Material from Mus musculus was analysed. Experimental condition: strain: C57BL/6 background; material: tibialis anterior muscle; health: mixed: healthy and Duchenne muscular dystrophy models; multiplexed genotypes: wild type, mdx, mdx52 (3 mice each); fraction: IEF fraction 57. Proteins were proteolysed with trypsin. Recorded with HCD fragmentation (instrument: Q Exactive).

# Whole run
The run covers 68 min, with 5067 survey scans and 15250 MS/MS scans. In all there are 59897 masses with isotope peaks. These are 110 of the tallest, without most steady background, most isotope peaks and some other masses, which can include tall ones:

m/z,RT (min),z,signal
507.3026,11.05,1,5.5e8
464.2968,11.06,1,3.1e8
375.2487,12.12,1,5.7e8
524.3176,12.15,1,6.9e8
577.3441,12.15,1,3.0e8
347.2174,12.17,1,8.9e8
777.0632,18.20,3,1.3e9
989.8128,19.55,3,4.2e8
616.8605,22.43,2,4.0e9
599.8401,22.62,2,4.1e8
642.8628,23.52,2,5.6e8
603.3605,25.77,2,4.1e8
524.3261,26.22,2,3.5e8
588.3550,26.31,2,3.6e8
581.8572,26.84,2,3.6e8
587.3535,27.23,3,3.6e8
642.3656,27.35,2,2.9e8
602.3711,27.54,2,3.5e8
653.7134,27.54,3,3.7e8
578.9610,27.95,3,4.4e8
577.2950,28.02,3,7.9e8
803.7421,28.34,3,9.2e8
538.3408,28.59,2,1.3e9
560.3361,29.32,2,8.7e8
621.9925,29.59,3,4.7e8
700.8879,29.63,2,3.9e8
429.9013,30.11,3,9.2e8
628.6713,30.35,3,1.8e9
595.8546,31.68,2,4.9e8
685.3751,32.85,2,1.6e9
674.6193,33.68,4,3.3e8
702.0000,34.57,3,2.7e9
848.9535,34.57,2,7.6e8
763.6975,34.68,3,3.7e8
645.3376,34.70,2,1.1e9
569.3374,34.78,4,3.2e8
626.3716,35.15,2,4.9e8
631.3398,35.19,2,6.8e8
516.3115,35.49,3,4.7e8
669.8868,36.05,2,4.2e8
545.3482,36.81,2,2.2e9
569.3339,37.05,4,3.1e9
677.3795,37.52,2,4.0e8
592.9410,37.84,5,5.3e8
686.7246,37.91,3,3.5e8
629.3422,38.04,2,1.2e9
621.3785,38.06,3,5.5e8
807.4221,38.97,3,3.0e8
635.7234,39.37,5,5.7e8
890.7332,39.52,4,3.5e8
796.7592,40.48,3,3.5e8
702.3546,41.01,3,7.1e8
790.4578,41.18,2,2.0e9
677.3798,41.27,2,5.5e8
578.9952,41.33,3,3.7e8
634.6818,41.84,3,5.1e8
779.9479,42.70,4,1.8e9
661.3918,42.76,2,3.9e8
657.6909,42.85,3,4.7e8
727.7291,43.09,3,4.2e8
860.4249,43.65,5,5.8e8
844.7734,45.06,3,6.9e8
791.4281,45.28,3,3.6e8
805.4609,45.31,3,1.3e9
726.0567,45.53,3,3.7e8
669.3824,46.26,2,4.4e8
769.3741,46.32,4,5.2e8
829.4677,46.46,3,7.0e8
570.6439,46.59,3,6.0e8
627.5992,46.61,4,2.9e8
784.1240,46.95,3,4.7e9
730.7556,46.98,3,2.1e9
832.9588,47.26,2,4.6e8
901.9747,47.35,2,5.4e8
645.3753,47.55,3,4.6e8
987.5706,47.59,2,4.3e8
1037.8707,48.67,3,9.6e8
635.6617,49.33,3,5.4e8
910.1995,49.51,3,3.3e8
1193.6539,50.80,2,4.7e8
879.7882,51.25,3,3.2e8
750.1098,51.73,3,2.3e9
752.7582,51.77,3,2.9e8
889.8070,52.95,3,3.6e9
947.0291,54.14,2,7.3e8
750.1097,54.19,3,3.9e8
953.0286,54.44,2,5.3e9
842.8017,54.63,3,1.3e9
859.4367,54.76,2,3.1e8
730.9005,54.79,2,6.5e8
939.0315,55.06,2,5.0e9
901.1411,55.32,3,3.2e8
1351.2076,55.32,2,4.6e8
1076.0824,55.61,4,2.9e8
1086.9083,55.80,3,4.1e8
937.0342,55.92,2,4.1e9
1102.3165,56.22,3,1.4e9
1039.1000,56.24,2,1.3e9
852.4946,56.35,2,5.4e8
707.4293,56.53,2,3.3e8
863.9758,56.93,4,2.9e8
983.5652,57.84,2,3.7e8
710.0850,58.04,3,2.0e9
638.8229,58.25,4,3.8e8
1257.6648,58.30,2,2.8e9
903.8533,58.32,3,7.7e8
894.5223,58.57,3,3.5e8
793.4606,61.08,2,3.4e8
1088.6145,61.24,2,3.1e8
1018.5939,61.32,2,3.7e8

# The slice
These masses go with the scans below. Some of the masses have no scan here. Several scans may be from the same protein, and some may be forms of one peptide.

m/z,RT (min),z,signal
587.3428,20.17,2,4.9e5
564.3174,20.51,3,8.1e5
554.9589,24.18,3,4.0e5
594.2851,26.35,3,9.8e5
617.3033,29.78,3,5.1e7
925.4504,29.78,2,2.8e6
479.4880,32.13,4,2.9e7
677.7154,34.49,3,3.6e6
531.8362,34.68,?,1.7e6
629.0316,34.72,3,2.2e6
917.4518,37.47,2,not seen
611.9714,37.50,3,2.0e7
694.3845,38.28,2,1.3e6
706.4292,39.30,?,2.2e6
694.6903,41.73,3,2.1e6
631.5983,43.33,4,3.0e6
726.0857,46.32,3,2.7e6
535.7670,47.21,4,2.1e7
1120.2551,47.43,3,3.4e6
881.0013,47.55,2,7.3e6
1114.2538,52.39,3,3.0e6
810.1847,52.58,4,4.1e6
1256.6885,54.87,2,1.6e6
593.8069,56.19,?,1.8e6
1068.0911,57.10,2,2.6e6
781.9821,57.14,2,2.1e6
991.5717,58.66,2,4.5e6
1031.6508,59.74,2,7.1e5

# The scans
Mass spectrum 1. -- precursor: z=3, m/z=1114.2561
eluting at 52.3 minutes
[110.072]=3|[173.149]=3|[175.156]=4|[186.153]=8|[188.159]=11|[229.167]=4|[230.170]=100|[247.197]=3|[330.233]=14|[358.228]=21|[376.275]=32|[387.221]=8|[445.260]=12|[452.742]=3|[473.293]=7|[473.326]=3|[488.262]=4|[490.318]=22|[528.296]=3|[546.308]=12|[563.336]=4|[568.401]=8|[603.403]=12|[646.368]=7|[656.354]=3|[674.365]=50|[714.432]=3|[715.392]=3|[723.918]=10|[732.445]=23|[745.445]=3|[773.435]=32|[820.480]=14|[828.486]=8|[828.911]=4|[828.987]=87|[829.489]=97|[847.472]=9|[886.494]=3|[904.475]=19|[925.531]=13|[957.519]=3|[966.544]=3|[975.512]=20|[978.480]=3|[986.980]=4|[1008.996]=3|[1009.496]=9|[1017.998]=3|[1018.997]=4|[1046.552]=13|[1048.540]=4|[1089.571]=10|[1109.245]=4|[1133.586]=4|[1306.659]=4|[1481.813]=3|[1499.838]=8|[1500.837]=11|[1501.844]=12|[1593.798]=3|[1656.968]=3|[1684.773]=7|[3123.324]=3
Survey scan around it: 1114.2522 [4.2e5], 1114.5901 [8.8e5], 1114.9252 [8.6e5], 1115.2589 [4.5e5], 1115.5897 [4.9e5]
Leading candidate: [+229.1629]-QSTQVMAASMSAFDPLK[+229.1629]NQDEINK[+229.1629] - confident
Peak identities:
376.28: y1
490.32: y2
603.40: y3
732.45: y4
847.47: y5
1089.57: y7
723.92: y8(2+)
1656.97: y10
828.99: y10(2+)
886.49: y11(2+)
358.23: b1
445.26: b2
546.31: b3
674.37: b4
773.44: b5
904.48: b6
975.51: b7
1046.55: b8
1133.59: b9
1684.77: b14
473.29: y2-NH3
714.43: y4-H2O
820.48: y10-NH3(2+)
528.30: b3-H2O
656.35: b4-H2O
330.23: a1
646.37: a4
745.45: a5
568.40: internal-PLK[+229.1629]
715.39: internal-K[+229.1629]NQD
925.53: internal-PLK[+229.1629]NQD
230.17: whole tag
829.49: y10(2+) isotope

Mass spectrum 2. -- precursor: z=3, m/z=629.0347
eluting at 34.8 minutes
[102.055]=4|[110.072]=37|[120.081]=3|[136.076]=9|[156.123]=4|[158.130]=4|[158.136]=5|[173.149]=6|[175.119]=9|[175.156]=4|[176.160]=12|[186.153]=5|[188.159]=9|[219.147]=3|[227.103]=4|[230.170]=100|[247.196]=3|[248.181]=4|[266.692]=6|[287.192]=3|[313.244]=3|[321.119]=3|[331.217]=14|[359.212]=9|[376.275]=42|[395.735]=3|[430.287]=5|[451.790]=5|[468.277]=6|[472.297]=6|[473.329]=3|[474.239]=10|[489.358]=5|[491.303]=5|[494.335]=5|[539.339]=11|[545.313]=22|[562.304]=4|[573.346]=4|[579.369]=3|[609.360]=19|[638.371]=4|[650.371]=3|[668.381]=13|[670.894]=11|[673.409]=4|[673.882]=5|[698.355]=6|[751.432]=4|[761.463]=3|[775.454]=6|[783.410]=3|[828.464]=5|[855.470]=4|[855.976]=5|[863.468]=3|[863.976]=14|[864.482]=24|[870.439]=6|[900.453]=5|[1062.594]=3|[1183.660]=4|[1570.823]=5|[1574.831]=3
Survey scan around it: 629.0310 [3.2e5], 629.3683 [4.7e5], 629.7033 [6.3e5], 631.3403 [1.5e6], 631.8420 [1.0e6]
Leading candidate: [+229.1629]-TVDK[+229.1629]LSDEYK[+229.1629] - confident
Peak identities:
376.28: y1
539.34: y2
668.38: y3
783.41: y4
870.44: y5
670.89: y7(2+)
331.22: b1
430.29: b2
545.31: b3
451.79: b4(2+)
609.36: b7(2+)
673.88: b8(2+)
650.37: y3-H2O
673.41: internal-DK[+229.1629]LS
102.06: Imm-E
136.08: Imm-Y
230.17: whole tag

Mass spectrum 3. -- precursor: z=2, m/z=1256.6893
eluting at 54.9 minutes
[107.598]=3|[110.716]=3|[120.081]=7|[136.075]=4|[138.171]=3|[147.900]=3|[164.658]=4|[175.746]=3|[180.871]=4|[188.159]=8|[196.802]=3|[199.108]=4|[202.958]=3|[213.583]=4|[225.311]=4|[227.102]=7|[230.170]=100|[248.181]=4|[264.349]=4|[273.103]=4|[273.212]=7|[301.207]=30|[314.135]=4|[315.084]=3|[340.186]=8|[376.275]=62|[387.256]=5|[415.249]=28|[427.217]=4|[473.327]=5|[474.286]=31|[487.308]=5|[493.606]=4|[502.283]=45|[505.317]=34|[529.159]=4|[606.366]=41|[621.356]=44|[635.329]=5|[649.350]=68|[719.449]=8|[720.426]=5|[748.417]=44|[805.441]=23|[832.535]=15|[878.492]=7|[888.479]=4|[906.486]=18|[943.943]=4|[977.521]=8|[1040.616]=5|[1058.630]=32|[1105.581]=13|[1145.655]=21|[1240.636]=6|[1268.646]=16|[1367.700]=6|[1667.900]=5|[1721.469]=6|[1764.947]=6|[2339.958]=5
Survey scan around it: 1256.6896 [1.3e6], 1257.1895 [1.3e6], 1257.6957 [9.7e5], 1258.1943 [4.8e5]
Leading candidate: [+229.1629]-ANSFVGTAQYVSPELLTEK[+229.1629] - confident
Peak identities:
376.28: y1
505.32: y2
606.37: y3
719.45: y4
832.54: y5
1058.63: y7
1145.66: y8
1764.95: y14
301.21: b1
415.25: b2
502.28: b3
649.35: b4
748.42: b5
805.44: b6
906.49: b7
977.52: b8
1105.58: b9
1268.65: b10
487.31: y2-H2O
1040.62: y7-H2O
888.48: b7-H2O
273.21: a1
387.26: a2
474.29: a3
621.36: a4
720.43: a5
878.49: a7
199.11: internal-PE-CO
227.10: internal-PE
314.14: internal-SPE
340.19: internal-PEL
427.22: internal-SPEL
120.08: Imm-F
136.08: Imm-Y
230.17: whole tag

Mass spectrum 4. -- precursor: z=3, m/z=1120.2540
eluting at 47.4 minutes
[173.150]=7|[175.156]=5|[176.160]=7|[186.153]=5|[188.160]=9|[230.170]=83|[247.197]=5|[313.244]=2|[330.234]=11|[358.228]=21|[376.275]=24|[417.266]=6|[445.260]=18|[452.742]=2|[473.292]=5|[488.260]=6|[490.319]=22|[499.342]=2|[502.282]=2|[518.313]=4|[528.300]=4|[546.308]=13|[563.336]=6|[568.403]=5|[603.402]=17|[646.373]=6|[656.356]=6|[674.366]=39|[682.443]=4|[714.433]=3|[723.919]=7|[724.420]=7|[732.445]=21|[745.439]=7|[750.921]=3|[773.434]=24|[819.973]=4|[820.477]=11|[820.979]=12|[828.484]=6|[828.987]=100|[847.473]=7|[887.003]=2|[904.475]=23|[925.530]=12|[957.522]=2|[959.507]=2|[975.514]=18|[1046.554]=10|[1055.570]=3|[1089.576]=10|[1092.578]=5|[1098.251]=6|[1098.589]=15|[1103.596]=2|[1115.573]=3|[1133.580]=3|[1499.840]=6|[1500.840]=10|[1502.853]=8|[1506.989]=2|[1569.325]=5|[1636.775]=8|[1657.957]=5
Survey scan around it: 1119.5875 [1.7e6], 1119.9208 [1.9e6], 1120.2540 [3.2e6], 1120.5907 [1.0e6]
Leading candidate: [+229.1629]-QSTQVMAASM[+15.9949]SAFDPLK[+229.1629]NQDEINK[+229.1629] isolated at M+2 - confident
Peak identities:
376.28: y1
490.32: y2
603.40: y3
732.45: y4
847.47: y5
1089.58: y7
723.92: y8(2+)
828.99: y10(2+)
358.23: b1
445.26: b2
546.31: b3
674.37: b4
773.43: b5
904.48: b6
975.51: b7
1046.55: b8
1133.58: b9
473.29: y2-NH3
714.43: y4-H2O
820.48: y10-NH3(2+)
528.30: b3-H2O
656.36: b4-H2O
1115.57: b9-H2O
1636.78: b14-CH4SO
330.23: a1
417.27: a2
518.31: a3
646.37: a4
745.44: a5
1098.25: precursor-CH4SO(3+)
568.40: internal-PLK[+229.1629]
682.44: internal-PLK[+229.1629]N
925.53: internal-PLK[+229.1629]NQD
230.17: whole tag
724.42: y8(2+) isotope
820.98: y10-NH3(2+) isotope
1098.59: precursor-CH4SO(3+) isotope

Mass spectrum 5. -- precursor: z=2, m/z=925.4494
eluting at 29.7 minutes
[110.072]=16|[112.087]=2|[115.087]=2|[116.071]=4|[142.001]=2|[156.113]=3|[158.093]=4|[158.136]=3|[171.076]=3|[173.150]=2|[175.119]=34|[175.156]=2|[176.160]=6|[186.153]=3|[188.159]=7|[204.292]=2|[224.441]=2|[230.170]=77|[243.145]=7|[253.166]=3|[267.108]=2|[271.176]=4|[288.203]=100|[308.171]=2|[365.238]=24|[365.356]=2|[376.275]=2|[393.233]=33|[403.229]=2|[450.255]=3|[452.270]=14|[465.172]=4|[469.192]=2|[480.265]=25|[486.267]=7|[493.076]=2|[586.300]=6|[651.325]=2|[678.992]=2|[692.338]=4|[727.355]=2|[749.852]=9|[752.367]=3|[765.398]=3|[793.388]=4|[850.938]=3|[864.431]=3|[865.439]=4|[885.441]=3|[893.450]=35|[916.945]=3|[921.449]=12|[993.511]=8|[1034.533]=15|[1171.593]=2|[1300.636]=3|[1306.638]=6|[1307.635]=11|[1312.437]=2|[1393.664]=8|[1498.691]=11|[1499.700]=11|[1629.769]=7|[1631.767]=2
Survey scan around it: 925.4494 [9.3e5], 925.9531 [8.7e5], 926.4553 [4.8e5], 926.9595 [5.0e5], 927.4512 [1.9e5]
Leading candidate: [+229.1629]-YSPSEAGLHEM[+15.9949]DIR - confident
Peak identities:
175.12: y1
288.20: y2
403.23: y3
393.23: b1
480.27: b2
793.39: b5
864.43: b6
921.45: b7
1034.53: b8
1171.59: b9
586.30: b9(2+)
1300.64: b10
158.09: y1-NH3
271.18: y2-NH3
486.27: y4-CH4SO
752.37: y6-CH4SO
993.51: y9-CH4SO
1306.64: y12-CH4SO
1393.66: y13-CH4SO
1498.69: b12-CH4SO
365.24: a1
452.27: a2
765.40: a5
893.45: a7
916.95: precursor-NH3(2+)
267.11: internal-HE
308.17: internal-GLH
110.07: Imm-H
112.09: Imm-R-NH3
230.17: whole tag
1499.70: b12-CH4SO isotope

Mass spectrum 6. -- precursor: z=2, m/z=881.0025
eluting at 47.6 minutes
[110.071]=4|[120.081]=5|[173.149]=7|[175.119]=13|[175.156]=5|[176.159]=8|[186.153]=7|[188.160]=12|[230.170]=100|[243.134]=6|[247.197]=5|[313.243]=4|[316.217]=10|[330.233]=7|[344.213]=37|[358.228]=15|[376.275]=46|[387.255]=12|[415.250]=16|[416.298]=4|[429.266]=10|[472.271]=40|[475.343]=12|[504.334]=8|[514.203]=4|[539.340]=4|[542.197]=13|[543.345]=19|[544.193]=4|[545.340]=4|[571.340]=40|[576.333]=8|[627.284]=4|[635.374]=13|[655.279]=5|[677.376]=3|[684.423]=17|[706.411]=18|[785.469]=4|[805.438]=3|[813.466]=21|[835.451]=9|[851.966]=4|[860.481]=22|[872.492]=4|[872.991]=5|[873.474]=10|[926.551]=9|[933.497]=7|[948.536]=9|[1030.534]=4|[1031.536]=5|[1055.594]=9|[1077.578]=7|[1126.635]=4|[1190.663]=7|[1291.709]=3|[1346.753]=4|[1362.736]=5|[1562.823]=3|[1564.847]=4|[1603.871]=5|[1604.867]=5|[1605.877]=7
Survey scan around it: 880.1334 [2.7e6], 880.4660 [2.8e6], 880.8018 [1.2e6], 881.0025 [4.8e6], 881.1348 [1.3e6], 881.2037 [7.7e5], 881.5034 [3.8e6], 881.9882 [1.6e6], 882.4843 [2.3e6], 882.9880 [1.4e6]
Leading candidate: [+229.1629]-NAGVIELEAC[+57.0215]VK[+229.1629] - confident
Peak identities:
376.28: y1
475.34: y2
635.37: y3
706.41: y4
835.45: y5
948.54: y6
1077.58: y7
1190.66: y8
1346.75: y10
344.21: b1
415.25: b2
472.27: b3
571.34: b4
684.42: b5
813.47: b6
926.55: b7
1055.59: b8
1126.64: b9
316.22: a1
387.26: a2
543.35: a4
785.47: a6
872.49: precursor-NH3(2+)
243.13: internal-IE
230.17: whole tag
872.99: precursor-NH3(2+) isotope

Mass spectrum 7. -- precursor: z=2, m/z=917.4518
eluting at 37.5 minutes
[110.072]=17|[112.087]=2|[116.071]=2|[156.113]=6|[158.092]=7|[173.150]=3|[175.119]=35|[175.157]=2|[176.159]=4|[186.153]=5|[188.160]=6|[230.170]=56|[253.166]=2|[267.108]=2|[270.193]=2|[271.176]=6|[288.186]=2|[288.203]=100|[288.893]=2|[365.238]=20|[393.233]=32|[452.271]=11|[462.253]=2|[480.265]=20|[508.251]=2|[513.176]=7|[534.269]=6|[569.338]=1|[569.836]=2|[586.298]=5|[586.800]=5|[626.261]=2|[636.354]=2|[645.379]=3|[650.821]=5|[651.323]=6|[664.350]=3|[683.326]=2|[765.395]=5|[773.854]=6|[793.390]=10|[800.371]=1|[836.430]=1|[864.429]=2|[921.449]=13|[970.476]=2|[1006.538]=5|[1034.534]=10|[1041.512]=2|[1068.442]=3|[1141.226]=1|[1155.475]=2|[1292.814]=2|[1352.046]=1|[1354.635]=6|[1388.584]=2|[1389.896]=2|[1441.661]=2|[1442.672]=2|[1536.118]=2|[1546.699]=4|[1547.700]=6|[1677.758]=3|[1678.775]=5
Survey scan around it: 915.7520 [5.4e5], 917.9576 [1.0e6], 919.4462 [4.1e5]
Compared with scan 5, this peptide measures about 16.00 Da lighter. Recurring here: that scan's b2, b5, b6, b7, b8, b9(2+), y1 and y2.
Leading candidate: [+229.1629]-YSPSEAGLHEMDIR - confident
Peak identities:
175.12: y1
288.20: y2
534.27: y4
800.37: y6
970.48: y8
1041.51: y9
1354.64: y12
1441.66: y13
393.23: b1
480.27: b2
664.35: b4
793.39: b5
864.43: b6
921.45: b7
1034.53: b8
586.30: b9(2+)
650.82: b10(2+)
1546.70: b12
773.85: b12(2+)
158.09: y1-NH3
270.19: y2-H2O
271.18: y2-NH3
462.25: b2-H2O
365.24: a1
452.27: a2
636.35: a4
765.40: a5
836.43: a6
1006.54: a8
267.11: internal-HE
513.18: internal-HEMD
110.07: Imm-H
112.09: Imm-R-NH3
230.17: whole tag
586.80: b9(2+) isotope
651.32: b10(2+) isotope
1442.67: y13 isotope
1547.70: b12 isotope

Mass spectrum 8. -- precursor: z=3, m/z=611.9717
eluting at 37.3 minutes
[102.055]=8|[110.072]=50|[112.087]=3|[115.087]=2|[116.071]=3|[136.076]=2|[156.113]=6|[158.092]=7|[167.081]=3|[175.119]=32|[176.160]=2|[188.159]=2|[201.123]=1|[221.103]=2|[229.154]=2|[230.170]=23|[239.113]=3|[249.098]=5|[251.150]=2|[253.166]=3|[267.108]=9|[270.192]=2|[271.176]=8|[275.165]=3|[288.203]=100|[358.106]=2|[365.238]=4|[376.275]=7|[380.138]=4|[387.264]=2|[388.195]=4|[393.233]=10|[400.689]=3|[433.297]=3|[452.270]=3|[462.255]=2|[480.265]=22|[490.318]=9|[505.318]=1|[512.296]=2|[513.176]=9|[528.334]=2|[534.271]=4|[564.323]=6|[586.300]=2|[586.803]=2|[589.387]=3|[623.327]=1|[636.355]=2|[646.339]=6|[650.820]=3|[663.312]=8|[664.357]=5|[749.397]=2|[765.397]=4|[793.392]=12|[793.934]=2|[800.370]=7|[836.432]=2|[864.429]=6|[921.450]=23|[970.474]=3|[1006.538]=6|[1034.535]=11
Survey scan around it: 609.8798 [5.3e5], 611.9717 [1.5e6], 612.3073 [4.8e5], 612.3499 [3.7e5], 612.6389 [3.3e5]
Same neutral mass as scan 7, in a different charge state and at about the same time. Recurring here: scan 7's b8, b9(2+), b10(2+), y1, y2, y4, y6 and y8.
Leading candidate: [+229.1629]-YSPSEAGLHEMDIR - confident
Peak identities:
175.12: y1
288.20: y2
534.27: y4
663.31: y5
800.37: y6
400.69: y6(2+)
970.47: y8
393.23: b1
480.27: b2
793.39: b5
864.43: b6
921.45: b7
1034.54: b8
586.30: b9(2+)
650.82: b10(2+)
158.09: y1-NH3
270.19: y2-H2O
271.18: y2-NH3
462.26: b2-H2O
646.34: b4-H2O
365.24: a1
452.27: a2
765.40: a5
836.43: a6
1006.54: a8
239.11: internal-HE-CO
249.10: internal-HE-H2O
251.15: internal-LH
267.11: internal-HE
513.18: internal-HEMD
102.06: Imm-E
110.07: Imm-H
112.09: Imm-R-NH3
136.08: Imm-Y
230.17: whole tag
586.80: b9(2+) isotope

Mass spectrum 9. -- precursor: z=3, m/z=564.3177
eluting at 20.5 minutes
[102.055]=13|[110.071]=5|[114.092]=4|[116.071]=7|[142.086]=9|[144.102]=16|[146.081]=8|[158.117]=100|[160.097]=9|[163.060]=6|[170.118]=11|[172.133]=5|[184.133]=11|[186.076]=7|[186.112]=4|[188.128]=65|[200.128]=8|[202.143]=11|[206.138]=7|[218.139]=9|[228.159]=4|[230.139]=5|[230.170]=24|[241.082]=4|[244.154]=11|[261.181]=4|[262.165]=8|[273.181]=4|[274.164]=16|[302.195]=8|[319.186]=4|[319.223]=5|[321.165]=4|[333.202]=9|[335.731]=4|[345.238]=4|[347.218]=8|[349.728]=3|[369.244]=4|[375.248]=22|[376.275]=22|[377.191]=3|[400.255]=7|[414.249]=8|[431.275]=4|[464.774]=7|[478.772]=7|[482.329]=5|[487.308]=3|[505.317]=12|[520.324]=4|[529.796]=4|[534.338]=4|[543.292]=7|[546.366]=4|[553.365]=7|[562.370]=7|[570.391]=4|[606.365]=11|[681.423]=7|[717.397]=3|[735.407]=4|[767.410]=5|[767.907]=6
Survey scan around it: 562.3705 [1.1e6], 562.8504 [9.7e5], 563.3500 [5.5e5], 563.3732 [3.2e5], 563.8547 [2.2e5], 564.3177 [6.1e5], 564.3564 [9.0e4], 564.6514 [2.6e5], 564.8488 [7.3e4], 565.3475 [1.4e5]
Leading candidate: [+229.1629]-RLAQEEETEK[+229.1629] - confident
Peak identities:
376.28: y1
505.32: y2
606.37: y3
735.41: y4
570.39: b3
349.73: b4(2+)
414.25: b5(2+)
478.77: b6(2+)
543.29: b7(2+)
487.31: y2-H2O
244.15: y2-H2O(2+)
717.40: y4-H2O
482.33: b2-NH3
553.37: b3-NH3
681.42: b4-NH3
102.06: Imm-E
230.17: whole tag

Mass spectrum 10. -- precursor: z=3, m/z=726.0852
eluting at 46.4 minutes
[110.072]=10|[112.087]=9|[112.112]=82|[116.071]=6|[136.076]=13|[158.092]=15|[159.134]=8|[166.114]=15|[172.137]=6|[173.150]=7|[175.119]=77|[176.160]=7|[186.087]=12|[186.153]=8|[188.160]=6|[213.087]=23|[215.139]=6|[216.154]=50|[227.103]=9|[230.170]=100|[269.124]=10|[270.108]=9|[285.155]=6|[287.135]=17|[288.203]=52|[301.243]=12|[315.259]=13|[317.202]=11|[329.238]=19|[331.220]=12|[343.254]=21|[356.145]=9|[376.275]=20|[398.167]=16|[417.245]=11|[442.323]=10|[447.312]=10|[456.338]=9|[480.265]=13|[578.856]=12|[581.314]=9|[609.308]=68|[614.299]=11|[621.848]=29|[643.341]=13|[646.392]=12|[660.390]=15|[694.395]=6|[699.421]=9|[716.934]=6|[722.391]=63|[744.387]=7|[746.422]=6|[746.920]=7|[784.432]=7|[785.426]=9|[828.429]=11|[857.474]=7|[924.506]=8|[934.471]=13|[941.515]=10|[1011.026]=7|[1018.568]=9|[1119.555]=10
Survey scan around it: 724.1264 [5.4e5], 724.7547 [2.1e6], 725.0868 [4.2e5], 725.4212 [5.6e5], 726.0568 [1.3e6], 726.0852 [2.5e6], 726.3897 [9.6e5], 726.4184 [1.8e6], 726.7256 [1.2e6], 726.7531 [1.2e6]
Leading candidate: [+229.1629]-ILGGDK[+229.1629]NYITPEELR - leaning
Peak identities:
175.12: y1
288.20: y2
417.25: y3
643.34: y5
744.39: y6
857.47: y7
746.42: y10(2+)
343.25: b1
456.34: b2
578.86: b7(2+)
660.39: b8(2+)
716.93: b9(2+)
158.09: y1-NH3
315.26: a1
356.15: internal-PEE
112.09: Imm-R-NH3
136.08: Imm-Y
230.17: whole tag
746.92: y10(2+) isotope

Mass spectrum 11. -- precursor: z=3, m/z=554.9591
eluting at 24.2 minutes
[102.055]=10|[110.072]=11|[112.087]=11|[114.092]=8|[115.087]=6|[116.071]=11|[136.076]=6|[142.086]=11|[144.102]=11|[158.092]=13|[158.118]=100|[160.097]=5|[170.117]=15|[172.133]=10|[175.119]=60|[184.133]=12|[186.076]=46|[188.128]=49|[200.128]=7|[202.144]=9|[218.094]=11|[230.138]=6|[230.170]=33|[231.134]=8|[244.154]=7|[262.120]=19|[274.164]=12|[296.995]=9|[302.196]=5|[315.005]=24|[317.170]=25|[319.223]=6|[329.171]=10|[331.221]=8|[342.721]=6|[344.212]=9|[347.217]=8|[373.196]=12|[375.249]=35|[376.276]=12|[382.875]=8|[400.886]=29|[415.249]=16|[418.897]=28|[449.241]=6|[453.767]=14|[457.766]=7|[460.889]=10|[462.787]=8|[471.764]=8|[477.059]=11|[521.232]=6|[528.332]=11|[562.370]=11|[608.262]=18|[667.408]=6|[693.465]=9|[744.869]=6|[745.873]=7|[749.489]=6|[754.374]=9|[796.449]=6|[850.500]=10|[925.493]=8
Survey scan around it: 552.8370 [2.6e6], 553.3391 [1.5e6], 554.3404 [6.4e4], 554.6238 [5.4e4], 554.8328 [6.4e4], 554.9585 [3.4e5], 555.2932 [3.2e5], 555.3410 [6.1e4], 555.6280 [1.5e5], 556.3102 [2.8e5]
Leading candidate: [+229.1629]-NALREEISGSSDR - confident
Peak identities:
175.12: y1
521.23: y5
608.26: y6
344.21: b1
415.25: b2
528.33: b3
342.72: b4(2+)
471.76: b6(2+)
744.87: b12(2+)
158.09: y1-NH3
667.41: b4-NH3
796.45: b5-NH3
925.49: b6-NH3
102.06: Imm-E
112.09: Imm-R-NH3
230.17: whole tag

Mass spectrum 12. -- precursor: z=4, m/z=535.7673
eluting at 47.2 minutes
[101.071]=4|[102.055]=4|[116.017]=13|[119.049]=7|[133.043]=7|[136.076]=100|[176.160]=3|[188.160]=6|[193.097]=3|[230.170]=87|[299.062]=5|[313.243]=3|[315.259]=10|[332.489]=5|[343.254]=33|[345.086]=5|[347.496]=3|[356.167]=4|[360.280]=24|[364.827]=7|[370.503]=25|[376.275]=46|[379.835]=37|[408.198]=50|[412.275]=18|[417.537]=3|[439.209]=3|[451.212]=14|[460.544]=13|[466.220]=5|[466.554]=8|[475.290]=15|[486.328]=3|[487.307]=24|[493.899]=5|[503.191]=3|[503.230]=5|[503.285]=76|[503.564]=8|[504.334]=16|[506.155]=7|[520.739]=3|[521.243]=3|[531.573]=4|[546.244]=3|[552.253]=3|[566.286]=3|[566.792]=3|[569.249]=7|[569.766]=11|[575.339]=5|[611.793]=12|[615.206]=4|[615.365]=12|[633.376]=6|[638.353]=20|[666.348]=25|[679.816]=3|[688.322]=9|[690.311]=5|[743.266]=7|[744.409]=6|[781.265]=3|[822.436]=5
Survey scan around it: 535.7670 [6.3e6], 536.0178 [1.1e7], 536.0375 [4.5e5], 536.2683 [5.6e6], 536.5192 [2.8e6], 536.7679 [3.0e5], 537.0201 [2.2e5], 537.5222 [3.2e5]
Leading candidate: [+229.1629]-LC[+57.0215]YVGYNIEQEQK[+229.1629] + a calcium ion in place of two protons (+37.947 Da) (site open) - fairly confident
Peak identities:
376.28: y1
504.33: y2
633.38: y3
688.32: y9(2+)
343.25: b1
503.29: b2
666.35: b3
822.44: b5
487.31: y2-NH3
615.37: y3-H2O
744.41: y4-NH3
569.77: y7-NH3(2+)
315.26: a1
475.29: a2
638.35: a3
101.07: Imm-Q
102.06: Imm-E
133.04: Imm-C(cam)
136.08: Imm-Y
230.17: whole tag

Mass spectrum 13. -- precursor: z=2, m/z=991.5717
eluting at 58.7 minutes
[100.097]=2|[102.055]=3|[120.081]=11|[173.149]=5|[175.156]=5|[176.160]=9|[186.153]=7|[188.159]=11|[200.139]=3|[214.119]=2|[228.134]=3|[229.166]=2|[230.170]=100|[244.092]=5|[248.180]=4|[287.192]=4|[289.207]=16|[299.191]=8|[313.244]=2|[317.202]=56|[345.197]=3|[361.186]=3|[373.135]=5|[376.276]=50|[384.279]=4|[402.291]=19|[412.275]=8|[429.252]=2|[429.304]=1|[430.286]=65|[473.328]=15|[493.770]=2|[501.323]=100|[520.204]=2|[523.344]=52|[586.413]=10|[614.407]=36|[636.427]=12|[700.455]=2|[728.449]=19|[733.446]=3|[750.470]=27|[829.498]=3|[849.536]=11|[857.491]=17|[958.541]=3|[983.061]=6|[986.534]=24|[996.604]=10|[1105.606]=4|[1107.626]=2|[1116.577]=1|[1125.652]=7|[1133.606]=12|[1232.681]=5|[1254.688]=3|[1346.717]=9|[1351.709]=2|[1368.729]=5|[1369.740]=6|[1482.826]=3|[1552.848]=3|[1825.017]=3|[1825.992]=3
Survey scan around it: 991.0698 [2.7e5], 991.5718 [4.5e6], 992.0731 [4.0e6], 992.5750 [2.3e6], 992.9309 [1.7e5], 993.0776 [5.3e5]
Leading candidate: [+229.1629]-SLAINEEFVNIFK[+229.1629] - confident
Peak identities:
376.28: y1
523.34: y2
636.43: y3
750.47: y4
849.54: y5
996.60: y6
1125.65: y7
1254.69: y8
1368.73: y9
1552.85: y11
317.20: b1
430.29: b2
501.32: b3
614.41: b4
728.45: b5
857.49: b6
986.53: b7
1133.61: b8
1232.68: b9
1346.72: b10
733.45: y4-NH3
1351.71: y9-NH3
412.28: b2-H2O
1116.58: b8-NH3
289.21: a1
402.29: a2
473.33: a3
586.41: a4
700.46: a5
829.50: a6
958.54: a7
1105.61: a8
983.06: precursor-NH3(2+)
200.14: internal-IN-CO
214.12: internal-VN
228.13: internal-IN
244.09: internal-NE
361.19: internal-FVN
373.14: internal-NEE
520.20: internal-NEEF
102.06: Imm-E
120.08: Imm-F
230.17: whole tag
1369.74: y9 isotope

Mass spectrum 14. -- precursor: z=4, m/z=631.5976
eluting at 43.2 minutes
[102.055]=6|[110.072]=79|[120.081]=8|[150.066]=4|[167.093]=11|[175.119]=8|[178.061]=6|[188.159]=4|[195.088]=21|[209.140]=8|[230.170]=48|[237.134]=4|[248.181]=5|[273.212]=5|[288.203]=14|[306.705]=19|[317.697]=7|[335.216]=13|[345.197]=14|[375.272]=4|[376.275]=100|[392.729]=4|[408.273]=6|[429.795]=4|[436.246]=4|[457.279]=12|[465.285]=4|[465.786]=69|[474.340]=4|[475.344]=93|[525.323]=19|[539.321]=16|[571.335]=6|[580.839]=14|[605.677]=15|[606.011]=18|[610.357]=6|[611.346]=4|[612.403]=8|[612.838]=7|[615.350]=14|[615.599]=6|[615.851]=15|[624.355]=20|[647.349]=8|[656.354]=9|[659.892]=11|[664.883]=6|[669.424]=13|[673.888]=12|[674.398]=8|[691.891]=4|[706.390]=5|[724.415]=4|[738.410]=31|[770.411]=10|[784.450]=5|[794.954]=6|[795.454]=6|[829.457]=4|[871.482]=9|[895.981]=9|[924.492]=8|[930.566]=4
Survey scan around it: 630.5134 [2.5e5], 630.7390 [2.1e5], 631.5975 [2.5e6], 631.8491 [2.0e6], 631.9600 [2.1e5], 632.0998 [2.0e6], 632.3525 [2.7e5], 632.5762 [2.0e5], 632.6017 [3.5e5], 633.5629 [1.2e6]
Leading candidate: [+229.1629]-DLK[+229.1629]DFM[+15.9949]SVELSDGHVK[+229.1629] - confident
Peak identities:
376.28: y1
475.34: y2
612.40: y3
306.71: y3(2+)
669.42: y4
335.22: y4(2+)
784.45: y5
392.73: y5(2+)
871.48: y6
436.25: y6(2+)
345.20: b1
408.27: b3(2+)
930.57: b4
465.79: b4(2+)
539.32: b5(2+)
612.84: b6(2+)
656.35: b7(2+)
770.41: b9(2+)
647.35: b7-H2O(2+)
615.60: precursor-CH4SO(4+)
167.09: internal-GH-CO
195.09: internal-GH
209.14: internal-HV-CO
237.13: internal-HV
102.06: Imm-E
110.07: Imm-H
120.08: Imm-F
230.17: whole tag
615.85: precursor-CH4SO(4+) isotope

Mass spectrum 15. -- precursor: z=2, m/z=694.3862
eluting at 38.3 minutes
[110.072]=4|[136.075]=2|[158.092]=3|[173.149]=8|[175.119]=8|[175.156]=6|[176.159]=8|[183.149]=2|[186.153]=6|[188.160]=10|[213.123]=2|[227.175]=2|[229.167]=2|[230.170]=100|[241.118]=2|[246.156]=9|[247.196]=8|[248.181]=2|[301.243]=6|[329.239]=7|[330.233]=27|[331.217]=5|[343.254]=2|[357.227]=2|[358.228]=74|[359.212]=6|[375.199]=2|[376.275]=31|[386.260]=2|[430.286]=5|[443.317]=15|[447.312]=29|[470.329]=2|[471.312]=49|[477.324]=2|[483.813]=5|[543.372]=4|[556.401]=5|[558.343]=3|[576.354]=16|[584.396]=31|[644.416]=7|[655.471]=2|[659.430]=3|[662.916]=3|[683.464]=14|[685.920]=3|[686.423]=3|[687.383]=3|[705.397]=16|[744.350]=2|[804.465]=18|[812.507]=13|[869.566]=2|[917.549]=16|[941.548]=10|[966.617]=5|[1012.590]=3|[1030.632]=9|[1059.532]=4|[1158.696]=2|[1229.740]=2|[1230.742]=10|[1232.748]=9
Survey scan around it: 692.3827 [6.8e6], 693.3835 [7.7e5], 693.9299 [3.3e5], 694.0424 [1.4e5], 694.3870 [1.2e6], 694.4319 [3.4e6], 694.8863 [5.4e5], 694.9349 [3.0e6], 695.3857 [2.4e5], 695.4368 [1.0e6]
Leading candidate: unknown

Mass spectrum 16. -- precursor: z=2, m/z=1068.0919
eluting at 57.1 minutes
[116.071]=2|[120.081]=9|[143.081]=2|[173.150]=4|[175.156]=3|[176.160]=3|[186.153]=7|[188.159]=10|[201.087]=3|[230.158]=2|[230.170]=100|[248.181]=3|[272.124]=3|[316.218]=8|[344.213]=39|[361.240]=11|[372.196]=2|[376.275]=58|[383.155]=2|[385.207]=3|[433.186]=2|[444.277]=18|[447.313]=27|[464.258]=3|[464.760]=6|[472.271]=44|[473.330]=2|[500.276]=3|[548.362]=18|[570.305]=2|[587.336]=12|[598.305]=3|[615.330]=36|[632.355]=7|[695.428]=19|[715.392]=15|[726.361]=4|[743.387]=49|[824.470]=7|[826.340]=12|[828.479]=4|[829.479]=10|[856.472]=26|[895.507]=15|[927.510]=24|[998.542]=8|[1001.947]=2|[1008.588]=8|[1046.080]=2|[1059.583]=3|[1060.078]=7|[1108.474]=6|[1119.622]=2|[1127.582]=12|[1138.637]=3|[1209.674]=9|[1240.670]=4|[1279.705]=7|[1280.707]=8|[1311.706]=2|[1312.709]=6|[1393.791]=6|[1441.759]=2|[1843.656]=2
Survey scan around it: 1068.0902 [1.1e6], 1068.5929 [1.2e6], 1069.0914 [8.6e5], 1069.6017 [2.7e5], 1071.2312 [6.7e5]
Leading candidate: [+229.1629]-NQE[+14.0157]QLAAELAEFTAK[+229.1629] - fairly confident
Peak identities:
376.28: y1
447.31: y2
548.36: y3
695.43: y4
824.47: y5
895.51: y6
1008.59: y7
1279.71: y10
344.21: b1
472.27: b2
615.33: b3
743.39: b4
856.47: b5
927.51: b6
998.54: b7
1127.58: b8
1240.67: b9
1311.71: b10
1119.62: y8-H2O
598.31: b3-NH3
726.36: b4-NH3
316.22: a1
444.28: a2
587.34: a3
715.39: a4
828.48: a5
1059.58: precursor-NH3(2+)
143.08: internal-AA
201.09: internal-AE
272.12: internal-QE[+14.0157]
385.21: internal-E[+14.0157]QL
120.08: Imm-F
230.17: whole tag
1280.71: y10 isotope

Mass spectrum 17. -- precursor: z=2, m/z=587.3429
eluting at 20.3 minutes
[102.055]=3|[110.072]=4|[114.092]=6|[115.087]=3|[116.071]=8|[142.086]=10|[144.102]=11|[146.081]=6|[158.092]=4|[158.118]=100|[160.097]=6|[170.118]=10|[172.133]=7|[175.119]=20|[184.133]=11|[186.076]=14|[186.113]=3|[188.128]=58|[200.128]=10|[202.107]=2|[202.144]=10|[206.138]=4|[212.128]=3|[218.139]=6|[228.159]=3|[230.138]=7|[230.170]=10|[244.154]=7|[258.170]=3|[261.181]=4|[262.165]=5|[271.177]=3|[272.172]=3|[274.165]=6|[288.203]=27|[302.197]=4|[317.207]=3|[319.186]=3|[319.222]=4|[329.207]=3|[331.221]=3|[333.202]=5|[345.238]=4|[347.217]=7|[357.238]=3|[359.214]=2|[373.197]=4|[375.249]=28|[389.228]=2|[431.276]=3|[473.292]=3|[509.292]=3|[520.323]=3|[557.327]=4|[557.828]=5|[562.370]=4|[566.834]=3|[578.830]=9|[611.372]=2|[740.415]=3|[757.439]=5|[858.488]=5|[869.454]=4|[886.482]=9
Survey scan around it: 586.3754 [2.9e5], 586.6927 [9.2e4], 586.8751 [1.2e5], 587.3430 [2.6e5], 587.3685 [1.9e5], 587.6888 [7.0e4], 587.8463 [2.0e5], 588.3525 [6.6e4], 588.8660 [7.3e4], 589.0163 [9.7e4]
Leading candidate: unidentified

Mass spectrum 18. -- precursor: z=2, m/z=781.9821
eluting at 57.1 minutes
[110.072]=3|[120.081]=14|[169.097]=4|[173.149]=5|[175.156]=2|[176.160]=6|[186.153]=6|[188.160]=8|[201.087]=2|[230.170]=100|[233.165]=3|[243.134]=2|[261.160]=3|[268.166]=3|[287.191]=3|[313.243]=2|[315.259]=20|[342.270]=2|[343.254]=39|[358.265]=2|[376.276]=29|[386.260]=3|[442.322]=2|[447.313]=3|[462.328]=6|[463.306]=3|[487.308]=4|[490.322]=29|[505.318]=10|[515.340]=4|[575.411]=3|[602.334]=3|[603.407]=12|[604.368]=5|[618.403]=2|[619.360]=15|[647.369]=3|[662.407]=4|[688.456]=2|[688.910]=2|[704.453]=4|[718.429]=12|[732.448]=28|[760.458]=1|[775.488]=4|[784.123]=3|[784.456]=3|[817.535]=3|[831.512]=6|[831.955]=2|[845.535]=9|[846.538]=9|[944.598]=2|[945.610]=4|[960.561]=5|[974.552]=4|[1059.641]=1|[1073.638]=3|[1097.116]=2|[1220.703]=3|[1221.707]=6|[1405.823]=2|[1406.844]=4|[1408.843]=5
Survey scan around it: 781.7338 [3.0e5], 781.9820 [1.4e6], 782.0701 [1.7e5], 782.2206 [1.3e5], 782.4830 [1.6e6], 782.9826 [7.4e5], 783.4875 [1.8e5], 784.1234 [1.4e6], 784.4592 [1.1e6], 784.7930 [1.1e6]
Leading candidate: [+229.1629]-LFLEIVNEK[+229.1629] - confident
Peak identities:
376.28: y1
505.32: y2
619.36: y3
718.43: y4
831.51: y5
960.56: y6
1073.64: y7
1220.70: y8
343.25: b1
490.32: b2
603.41: b3
732.45: b4
845.54: b5
944.60: b6
358.27: y1-H2O
487.31: y2-H2O
602.33: y3-NH3
315.26: a1
462.33: a2
575.41: a3
704.45: a4
817.54: a5
233.17: internal-FL-CO
243.13: internal-LE
261.16: internal-FL
120.08: Imm-F
230.17: whole tag
846.54: b5 isotope

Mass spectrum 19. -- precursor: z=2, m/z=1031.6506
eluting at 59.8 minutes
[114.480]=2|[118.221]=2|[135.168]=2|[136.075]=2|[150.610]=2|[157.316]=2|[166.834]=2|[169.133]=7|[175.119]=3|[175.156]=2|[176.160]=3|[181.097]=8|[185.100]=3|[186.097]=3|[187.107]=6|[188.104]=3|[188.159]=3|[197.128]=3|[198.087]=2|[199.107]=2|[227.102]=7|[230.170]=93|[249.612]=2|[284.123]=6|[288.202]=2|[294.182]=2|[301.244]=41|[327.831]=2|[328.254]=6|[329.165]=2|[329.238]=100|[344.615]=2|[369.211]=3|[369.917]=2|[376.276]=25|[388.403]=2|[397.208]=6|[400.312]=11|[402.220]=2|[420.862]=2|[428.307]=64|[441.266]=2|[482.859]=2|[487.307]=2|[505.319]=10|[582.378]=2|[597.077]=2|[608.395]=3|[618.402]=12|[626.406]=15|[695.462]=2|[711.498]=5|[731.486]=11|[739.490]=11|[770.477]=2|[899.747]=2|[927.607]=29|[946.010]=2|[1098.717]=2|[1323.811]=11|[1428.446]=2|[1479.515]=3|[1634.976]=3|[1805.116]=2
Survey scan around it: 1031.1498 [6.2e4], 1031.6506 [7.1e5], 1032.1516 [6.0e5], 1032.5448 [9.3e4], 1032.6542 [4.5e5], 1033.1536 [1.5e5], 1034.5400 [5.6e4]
Leading candidate: [+229.1629]-VVPTLPEGLPVLLEK[+229.1629] - confident
Peak identities:
376.28: y1
505.32: y2
618.40: y3
731.49: y4
927.61: y6
1323.81: y10
329.24: b1
428.31: b2
626.41: b4
739.49: b5
487.31: y2-H2O
608.40: b4-H2O
301.24: a1
400.31: a2
711.50: a5
169.13: internal-VP-CO
181.10: internal-PT-H2O
197.13: internal-VP
199.11: internal-PT
227.10: internal-PE
284.12: internal-PEG
397.21: internal-LPEG
230.17: whole tag

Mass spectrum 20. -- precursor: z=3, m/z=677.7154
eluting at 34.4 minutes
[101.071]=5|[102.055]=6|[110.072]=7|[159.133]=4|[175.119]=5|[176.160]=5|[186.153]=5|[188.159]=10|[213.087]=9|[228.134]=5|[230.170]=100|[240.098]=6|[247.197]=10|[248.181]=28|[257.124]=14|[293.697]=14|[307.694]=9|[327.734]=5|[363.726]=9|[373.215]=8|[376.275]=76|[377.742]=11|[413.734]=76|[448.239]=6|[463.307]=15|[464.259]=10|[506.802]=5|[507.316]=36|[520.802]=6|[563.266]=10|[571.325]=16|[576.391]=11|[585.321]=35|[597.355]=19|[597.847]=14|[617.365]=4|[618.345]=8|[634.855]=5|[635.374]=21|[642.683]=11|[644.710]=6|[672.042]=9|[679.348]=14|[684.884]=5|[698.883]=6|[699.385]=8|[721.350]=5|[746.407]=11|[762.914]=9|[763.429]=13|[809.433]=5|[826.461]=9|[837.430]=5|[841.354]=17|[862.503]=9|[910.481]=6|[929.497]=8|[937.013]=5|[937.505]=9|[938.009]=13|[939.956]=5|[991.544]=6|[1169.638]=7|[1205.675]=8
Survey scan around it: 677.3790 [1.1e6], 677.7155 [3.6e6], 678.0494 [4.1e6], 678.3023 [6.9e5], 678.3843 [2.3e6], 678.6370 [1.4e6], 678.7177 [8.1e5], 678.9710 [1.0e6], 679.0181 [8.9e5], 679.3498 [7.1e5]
Leading candidate: [+229.1629]-RK[+100.0160]PDTIEVQQMK[+229.1629] - fairly confident
Peak identities:
376.28: y1
507.32: y2
635.37: y3
763.43: y4
862.50: y5
991.54: y6
1205.68: y8
307.69: b2(2+)
826.46: b4
413.73: b4(2+)
464.26: b5(2+)
520.80: b6(2+)
1169.64: b7
585.32: b7(2+)
634.86: b8(2+)
698.88: b9(2+)
762.91: b10(2+)
617.37: y3-H2O
618.35: y3-NH3
746.41: y4-NH3
597.36: b2-NH3
809.43: b4-NH3
910.48: b5-NH3
672.04: precursor-NH3(3+)
213.09: internal-PD
228.13: internal-VQ
257.12: internal-QQ
101.07: Imm-Q
102.06: Imm-E
230.17: whole tag
699.39: b9(2+) isotope

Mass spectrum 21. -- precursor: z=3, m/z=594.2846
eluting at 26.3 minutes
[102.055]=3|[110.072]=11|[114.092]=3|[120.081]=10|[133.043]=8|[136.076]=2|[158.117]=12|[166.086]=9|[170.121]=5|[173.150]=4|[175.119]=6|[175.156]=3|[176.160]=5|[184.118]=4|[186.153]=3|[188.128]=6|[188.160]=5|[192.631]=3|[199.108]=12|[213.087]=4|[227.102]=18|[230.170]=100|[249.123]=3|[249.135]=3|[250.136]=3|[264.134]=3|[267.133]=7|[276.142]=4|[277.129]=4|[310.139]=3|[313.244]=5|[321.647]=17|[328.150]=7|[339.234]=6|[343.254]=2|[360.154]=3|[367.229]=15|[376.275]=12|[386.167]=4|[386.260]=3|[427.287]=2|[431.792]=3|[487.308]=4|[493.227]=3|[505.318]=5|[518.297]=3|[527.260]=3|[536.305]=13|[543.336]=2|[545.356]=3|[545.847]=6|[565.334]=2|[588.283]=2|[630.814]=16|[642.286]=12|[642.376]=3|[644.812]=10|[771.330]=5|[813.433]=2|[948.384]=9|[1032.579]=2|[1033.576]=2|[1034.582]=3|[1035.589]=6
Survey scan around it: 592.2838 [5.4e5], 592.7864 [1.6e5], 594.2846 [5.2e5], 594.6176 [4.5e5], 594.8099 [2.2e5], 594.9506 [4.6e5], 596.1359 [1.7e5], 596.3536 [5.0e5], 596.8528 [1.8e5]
Leading candidate: [+229.1629]-HC[+57.0215]DEC[+57.0215]K[+229.1629]PETF - confident
Peak identities:
166.09: y1
267.13: y2
493.23: y4
367.23: b1
184.12: b1(2+)
527.26: b2
264.13: b2(2+)
642.29: b3
321.65: b3(2+)
771.33: b4
386.17: b4(2+)
644.81: b6(2+)
249.12: y2-H2O
339.23: a1
588.28: precursor-H2O(3+)
310.14: internal-PET-H2O
328.15: internal-PET
102.06: Imm-E
110.07: Imm-H
120.08: Imm-F
133.04: Imm-C(cam)
230.17: whole tag

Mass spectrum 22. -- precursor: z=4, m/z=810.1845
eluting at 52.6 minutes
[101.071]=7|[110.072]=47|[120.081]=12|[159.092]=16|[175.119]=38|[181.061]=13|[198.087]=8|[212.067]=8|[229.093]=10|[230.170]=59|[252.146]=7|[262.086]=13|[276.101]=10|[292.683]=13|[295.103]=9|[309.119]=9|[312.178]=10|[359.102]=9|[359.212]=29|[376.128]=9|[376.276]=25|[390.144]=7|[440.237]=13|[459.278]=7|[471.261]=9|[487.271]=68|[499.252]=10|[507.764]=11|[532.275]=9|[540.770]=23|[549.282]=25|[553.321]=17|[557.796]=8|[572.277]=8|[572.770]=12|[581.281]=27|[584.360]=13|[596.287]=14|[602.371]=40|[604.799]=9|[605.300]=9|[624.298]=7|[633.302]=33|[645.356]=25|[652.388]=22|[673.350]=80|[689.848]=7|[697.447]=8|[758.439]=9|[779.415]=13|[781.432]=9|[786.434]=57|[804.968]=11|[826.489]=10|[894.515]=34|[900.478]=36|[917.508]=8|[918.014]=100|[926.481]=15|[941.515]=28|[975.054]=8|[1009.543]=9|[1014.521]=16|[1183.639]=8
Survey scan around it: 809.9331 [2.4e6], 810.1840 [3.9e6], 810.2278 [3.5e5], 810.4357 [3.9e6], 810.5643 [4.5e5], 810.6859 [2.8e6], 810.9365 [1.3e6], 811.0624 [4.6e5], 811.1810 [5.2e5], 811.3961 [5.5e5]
Leading candidate: [+229.1629]-EQWLNNM[+15.9949]QIPEK[+229.1629]LEDLEVIQHR isolated at M+1 - confident
Peak identities:
175.12: y1
312.18: y2
440.24: y3
553.32: y4
652.39: y5
781.43: y6
894.52: y7
1009.54: y8
804.97: y11(2+)
918.01: y13(2+)
359.21: b1
487.27: b2
673.35: b3
786.43: b4
900.48: b5
1014.52: b6
459.28: a2
645.36: a3
758.44: a4
229.09: internal-NN
262.09: internal-NM[+15.9949]
276.10: internal-M[+15.9949]Q
376.13: internal-NNM[+15.9949]
390.14: internal-NM[+15.9949]Q
584.36: internal-PEK[+229.1629]
697.45: internal-IPEK[+229.1629]
826.49: internal-PEK[+229.1629]LE
941.52: internal-PEK[+229.1629]LED
101.07: Imm-Q
110.07: Imm-H
159.09: Imm-W
230.17: whole tag

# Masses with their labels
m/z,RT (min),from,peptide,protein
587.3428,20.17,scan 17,not assigned,-
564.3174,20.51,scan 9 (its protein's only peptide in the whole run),[+229.1629]-RLAQEEETEK[+229.1629],Ankrd2 (rests on one peptide)
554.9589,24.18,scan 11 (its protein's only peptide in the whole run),[+229.1629]-NALREEISGSSDR,Bltp1 (rests on one peptide)
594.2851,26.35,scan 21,[+229.1629]-HC[+57.0215]DEC[+57.0215]K[+229.1629]PETF,Lama2
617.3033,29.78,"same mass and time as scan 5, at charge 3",[+229.1629]-YSPSEAGLHEM[+15.9949]DIR,Flna
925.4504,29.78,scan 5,[+229.1629]-YSPSEAGLHEM[+15.9949]DIR,Flna
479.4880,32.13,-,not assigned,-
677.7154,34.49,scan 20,[+229.1629]-RK[+100.0160]PDTIEVQQMK[+229.1629],Rdx (or a close relative)
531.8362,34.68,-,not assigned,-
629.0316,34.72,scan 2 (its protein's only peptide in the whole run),[+229.1629]-TVDK[+229.1629]LSDEYK[+229.1629],Cebpb (rests on one peptide)
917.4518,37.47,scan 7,[+229.1629]-YSPSEAGLHEMDIR,Flna
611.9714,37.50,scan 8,[+229.1629]-YSPSEAGLHEMDIR,Flna
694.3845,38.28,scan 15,not assigned,-
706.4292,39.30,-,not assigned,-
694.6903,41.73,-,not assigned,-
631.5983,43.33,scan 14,[+229.1629]-DLK[+229.1629]DFM[+15.9949]SVELSDGHVK[+229.1629],Lama2
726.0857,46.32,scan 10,[+229.1629]-ILGGDK[+229.1629]NYITPEELR (uncertain),-
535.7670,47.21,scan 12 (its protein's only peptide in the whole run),"[+229.1629]-LC[+57.0215]YVGYNIEQEQK[+229.1629] plus a calcium ion in place of two protons (+37.947 Da), site not determined",Actr2 (rests on one peptide)
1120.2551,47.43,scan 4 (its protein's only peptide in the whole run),[+229.1629]-QSTQVMAASM[+15.9949]SAFDPLK[+229.1629]NQDEINK[+229.1629] isolated at M+2,Tfg (rests on one peptide)
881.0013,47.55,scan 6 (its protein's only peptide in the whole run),[+229.1629]-NAGVIELEAC[+57.0215]VK[+229.1629],Trappc9 (rests on one peptide)
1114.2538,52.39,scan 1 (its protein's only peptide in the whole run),[+229.1629]-QSTQVMAASMSAFDPLK[+229.1629]NQDEINK[+229.1629],Tfg (rests on one peptide)
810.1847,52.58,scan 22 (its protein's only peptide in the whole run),[+229.1629]-EQWLNNM[+15.9949]QIPEK[+229.1629]LEDLEVIQHR isolated at M+1,Sptbn1 (rests on one peptide)
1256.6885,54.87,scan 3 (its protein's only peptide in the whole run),[+229.1629]-ANSFVGTAQYVSPELLTEK[+229.1629],Pdpk1 (rests on one peptide)
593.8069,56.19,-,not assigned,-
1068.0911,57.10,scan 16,[+229.1629]-NQE[+14.0157]QLAAELAEFTAK[+229.1629],Rdx
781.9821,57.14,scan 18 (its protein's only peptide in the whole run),[+229.1629]-LFLEIVNEK[+229.1629],Abhd6 (rests on one peptide)
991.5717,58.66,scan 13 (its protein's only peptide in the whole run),[+229.1629]-SLAINEEFVNIFK[+229.1629],Cog6 (rests on one peptide)
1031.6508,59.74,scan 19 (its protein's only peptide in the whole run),[+229.1629]-VVPTLPEGLPVLLEK[+229.1629],Ubn2 (rests on one peptide)

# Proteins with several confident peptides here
- Scans 14 and 21: 2 peptides of Laminin subunit alpha-2 (Lama2, Q60675). These scans cover residues 943-952 and 2380-2395 of its 3118 residues.
- Scans 16 and 20: 2 peptides of Radixin (Rdx, P26043). These scans cover residues 295-306 and 413-427 of its 583 residues. 1 of the peptides could also come from a close relative.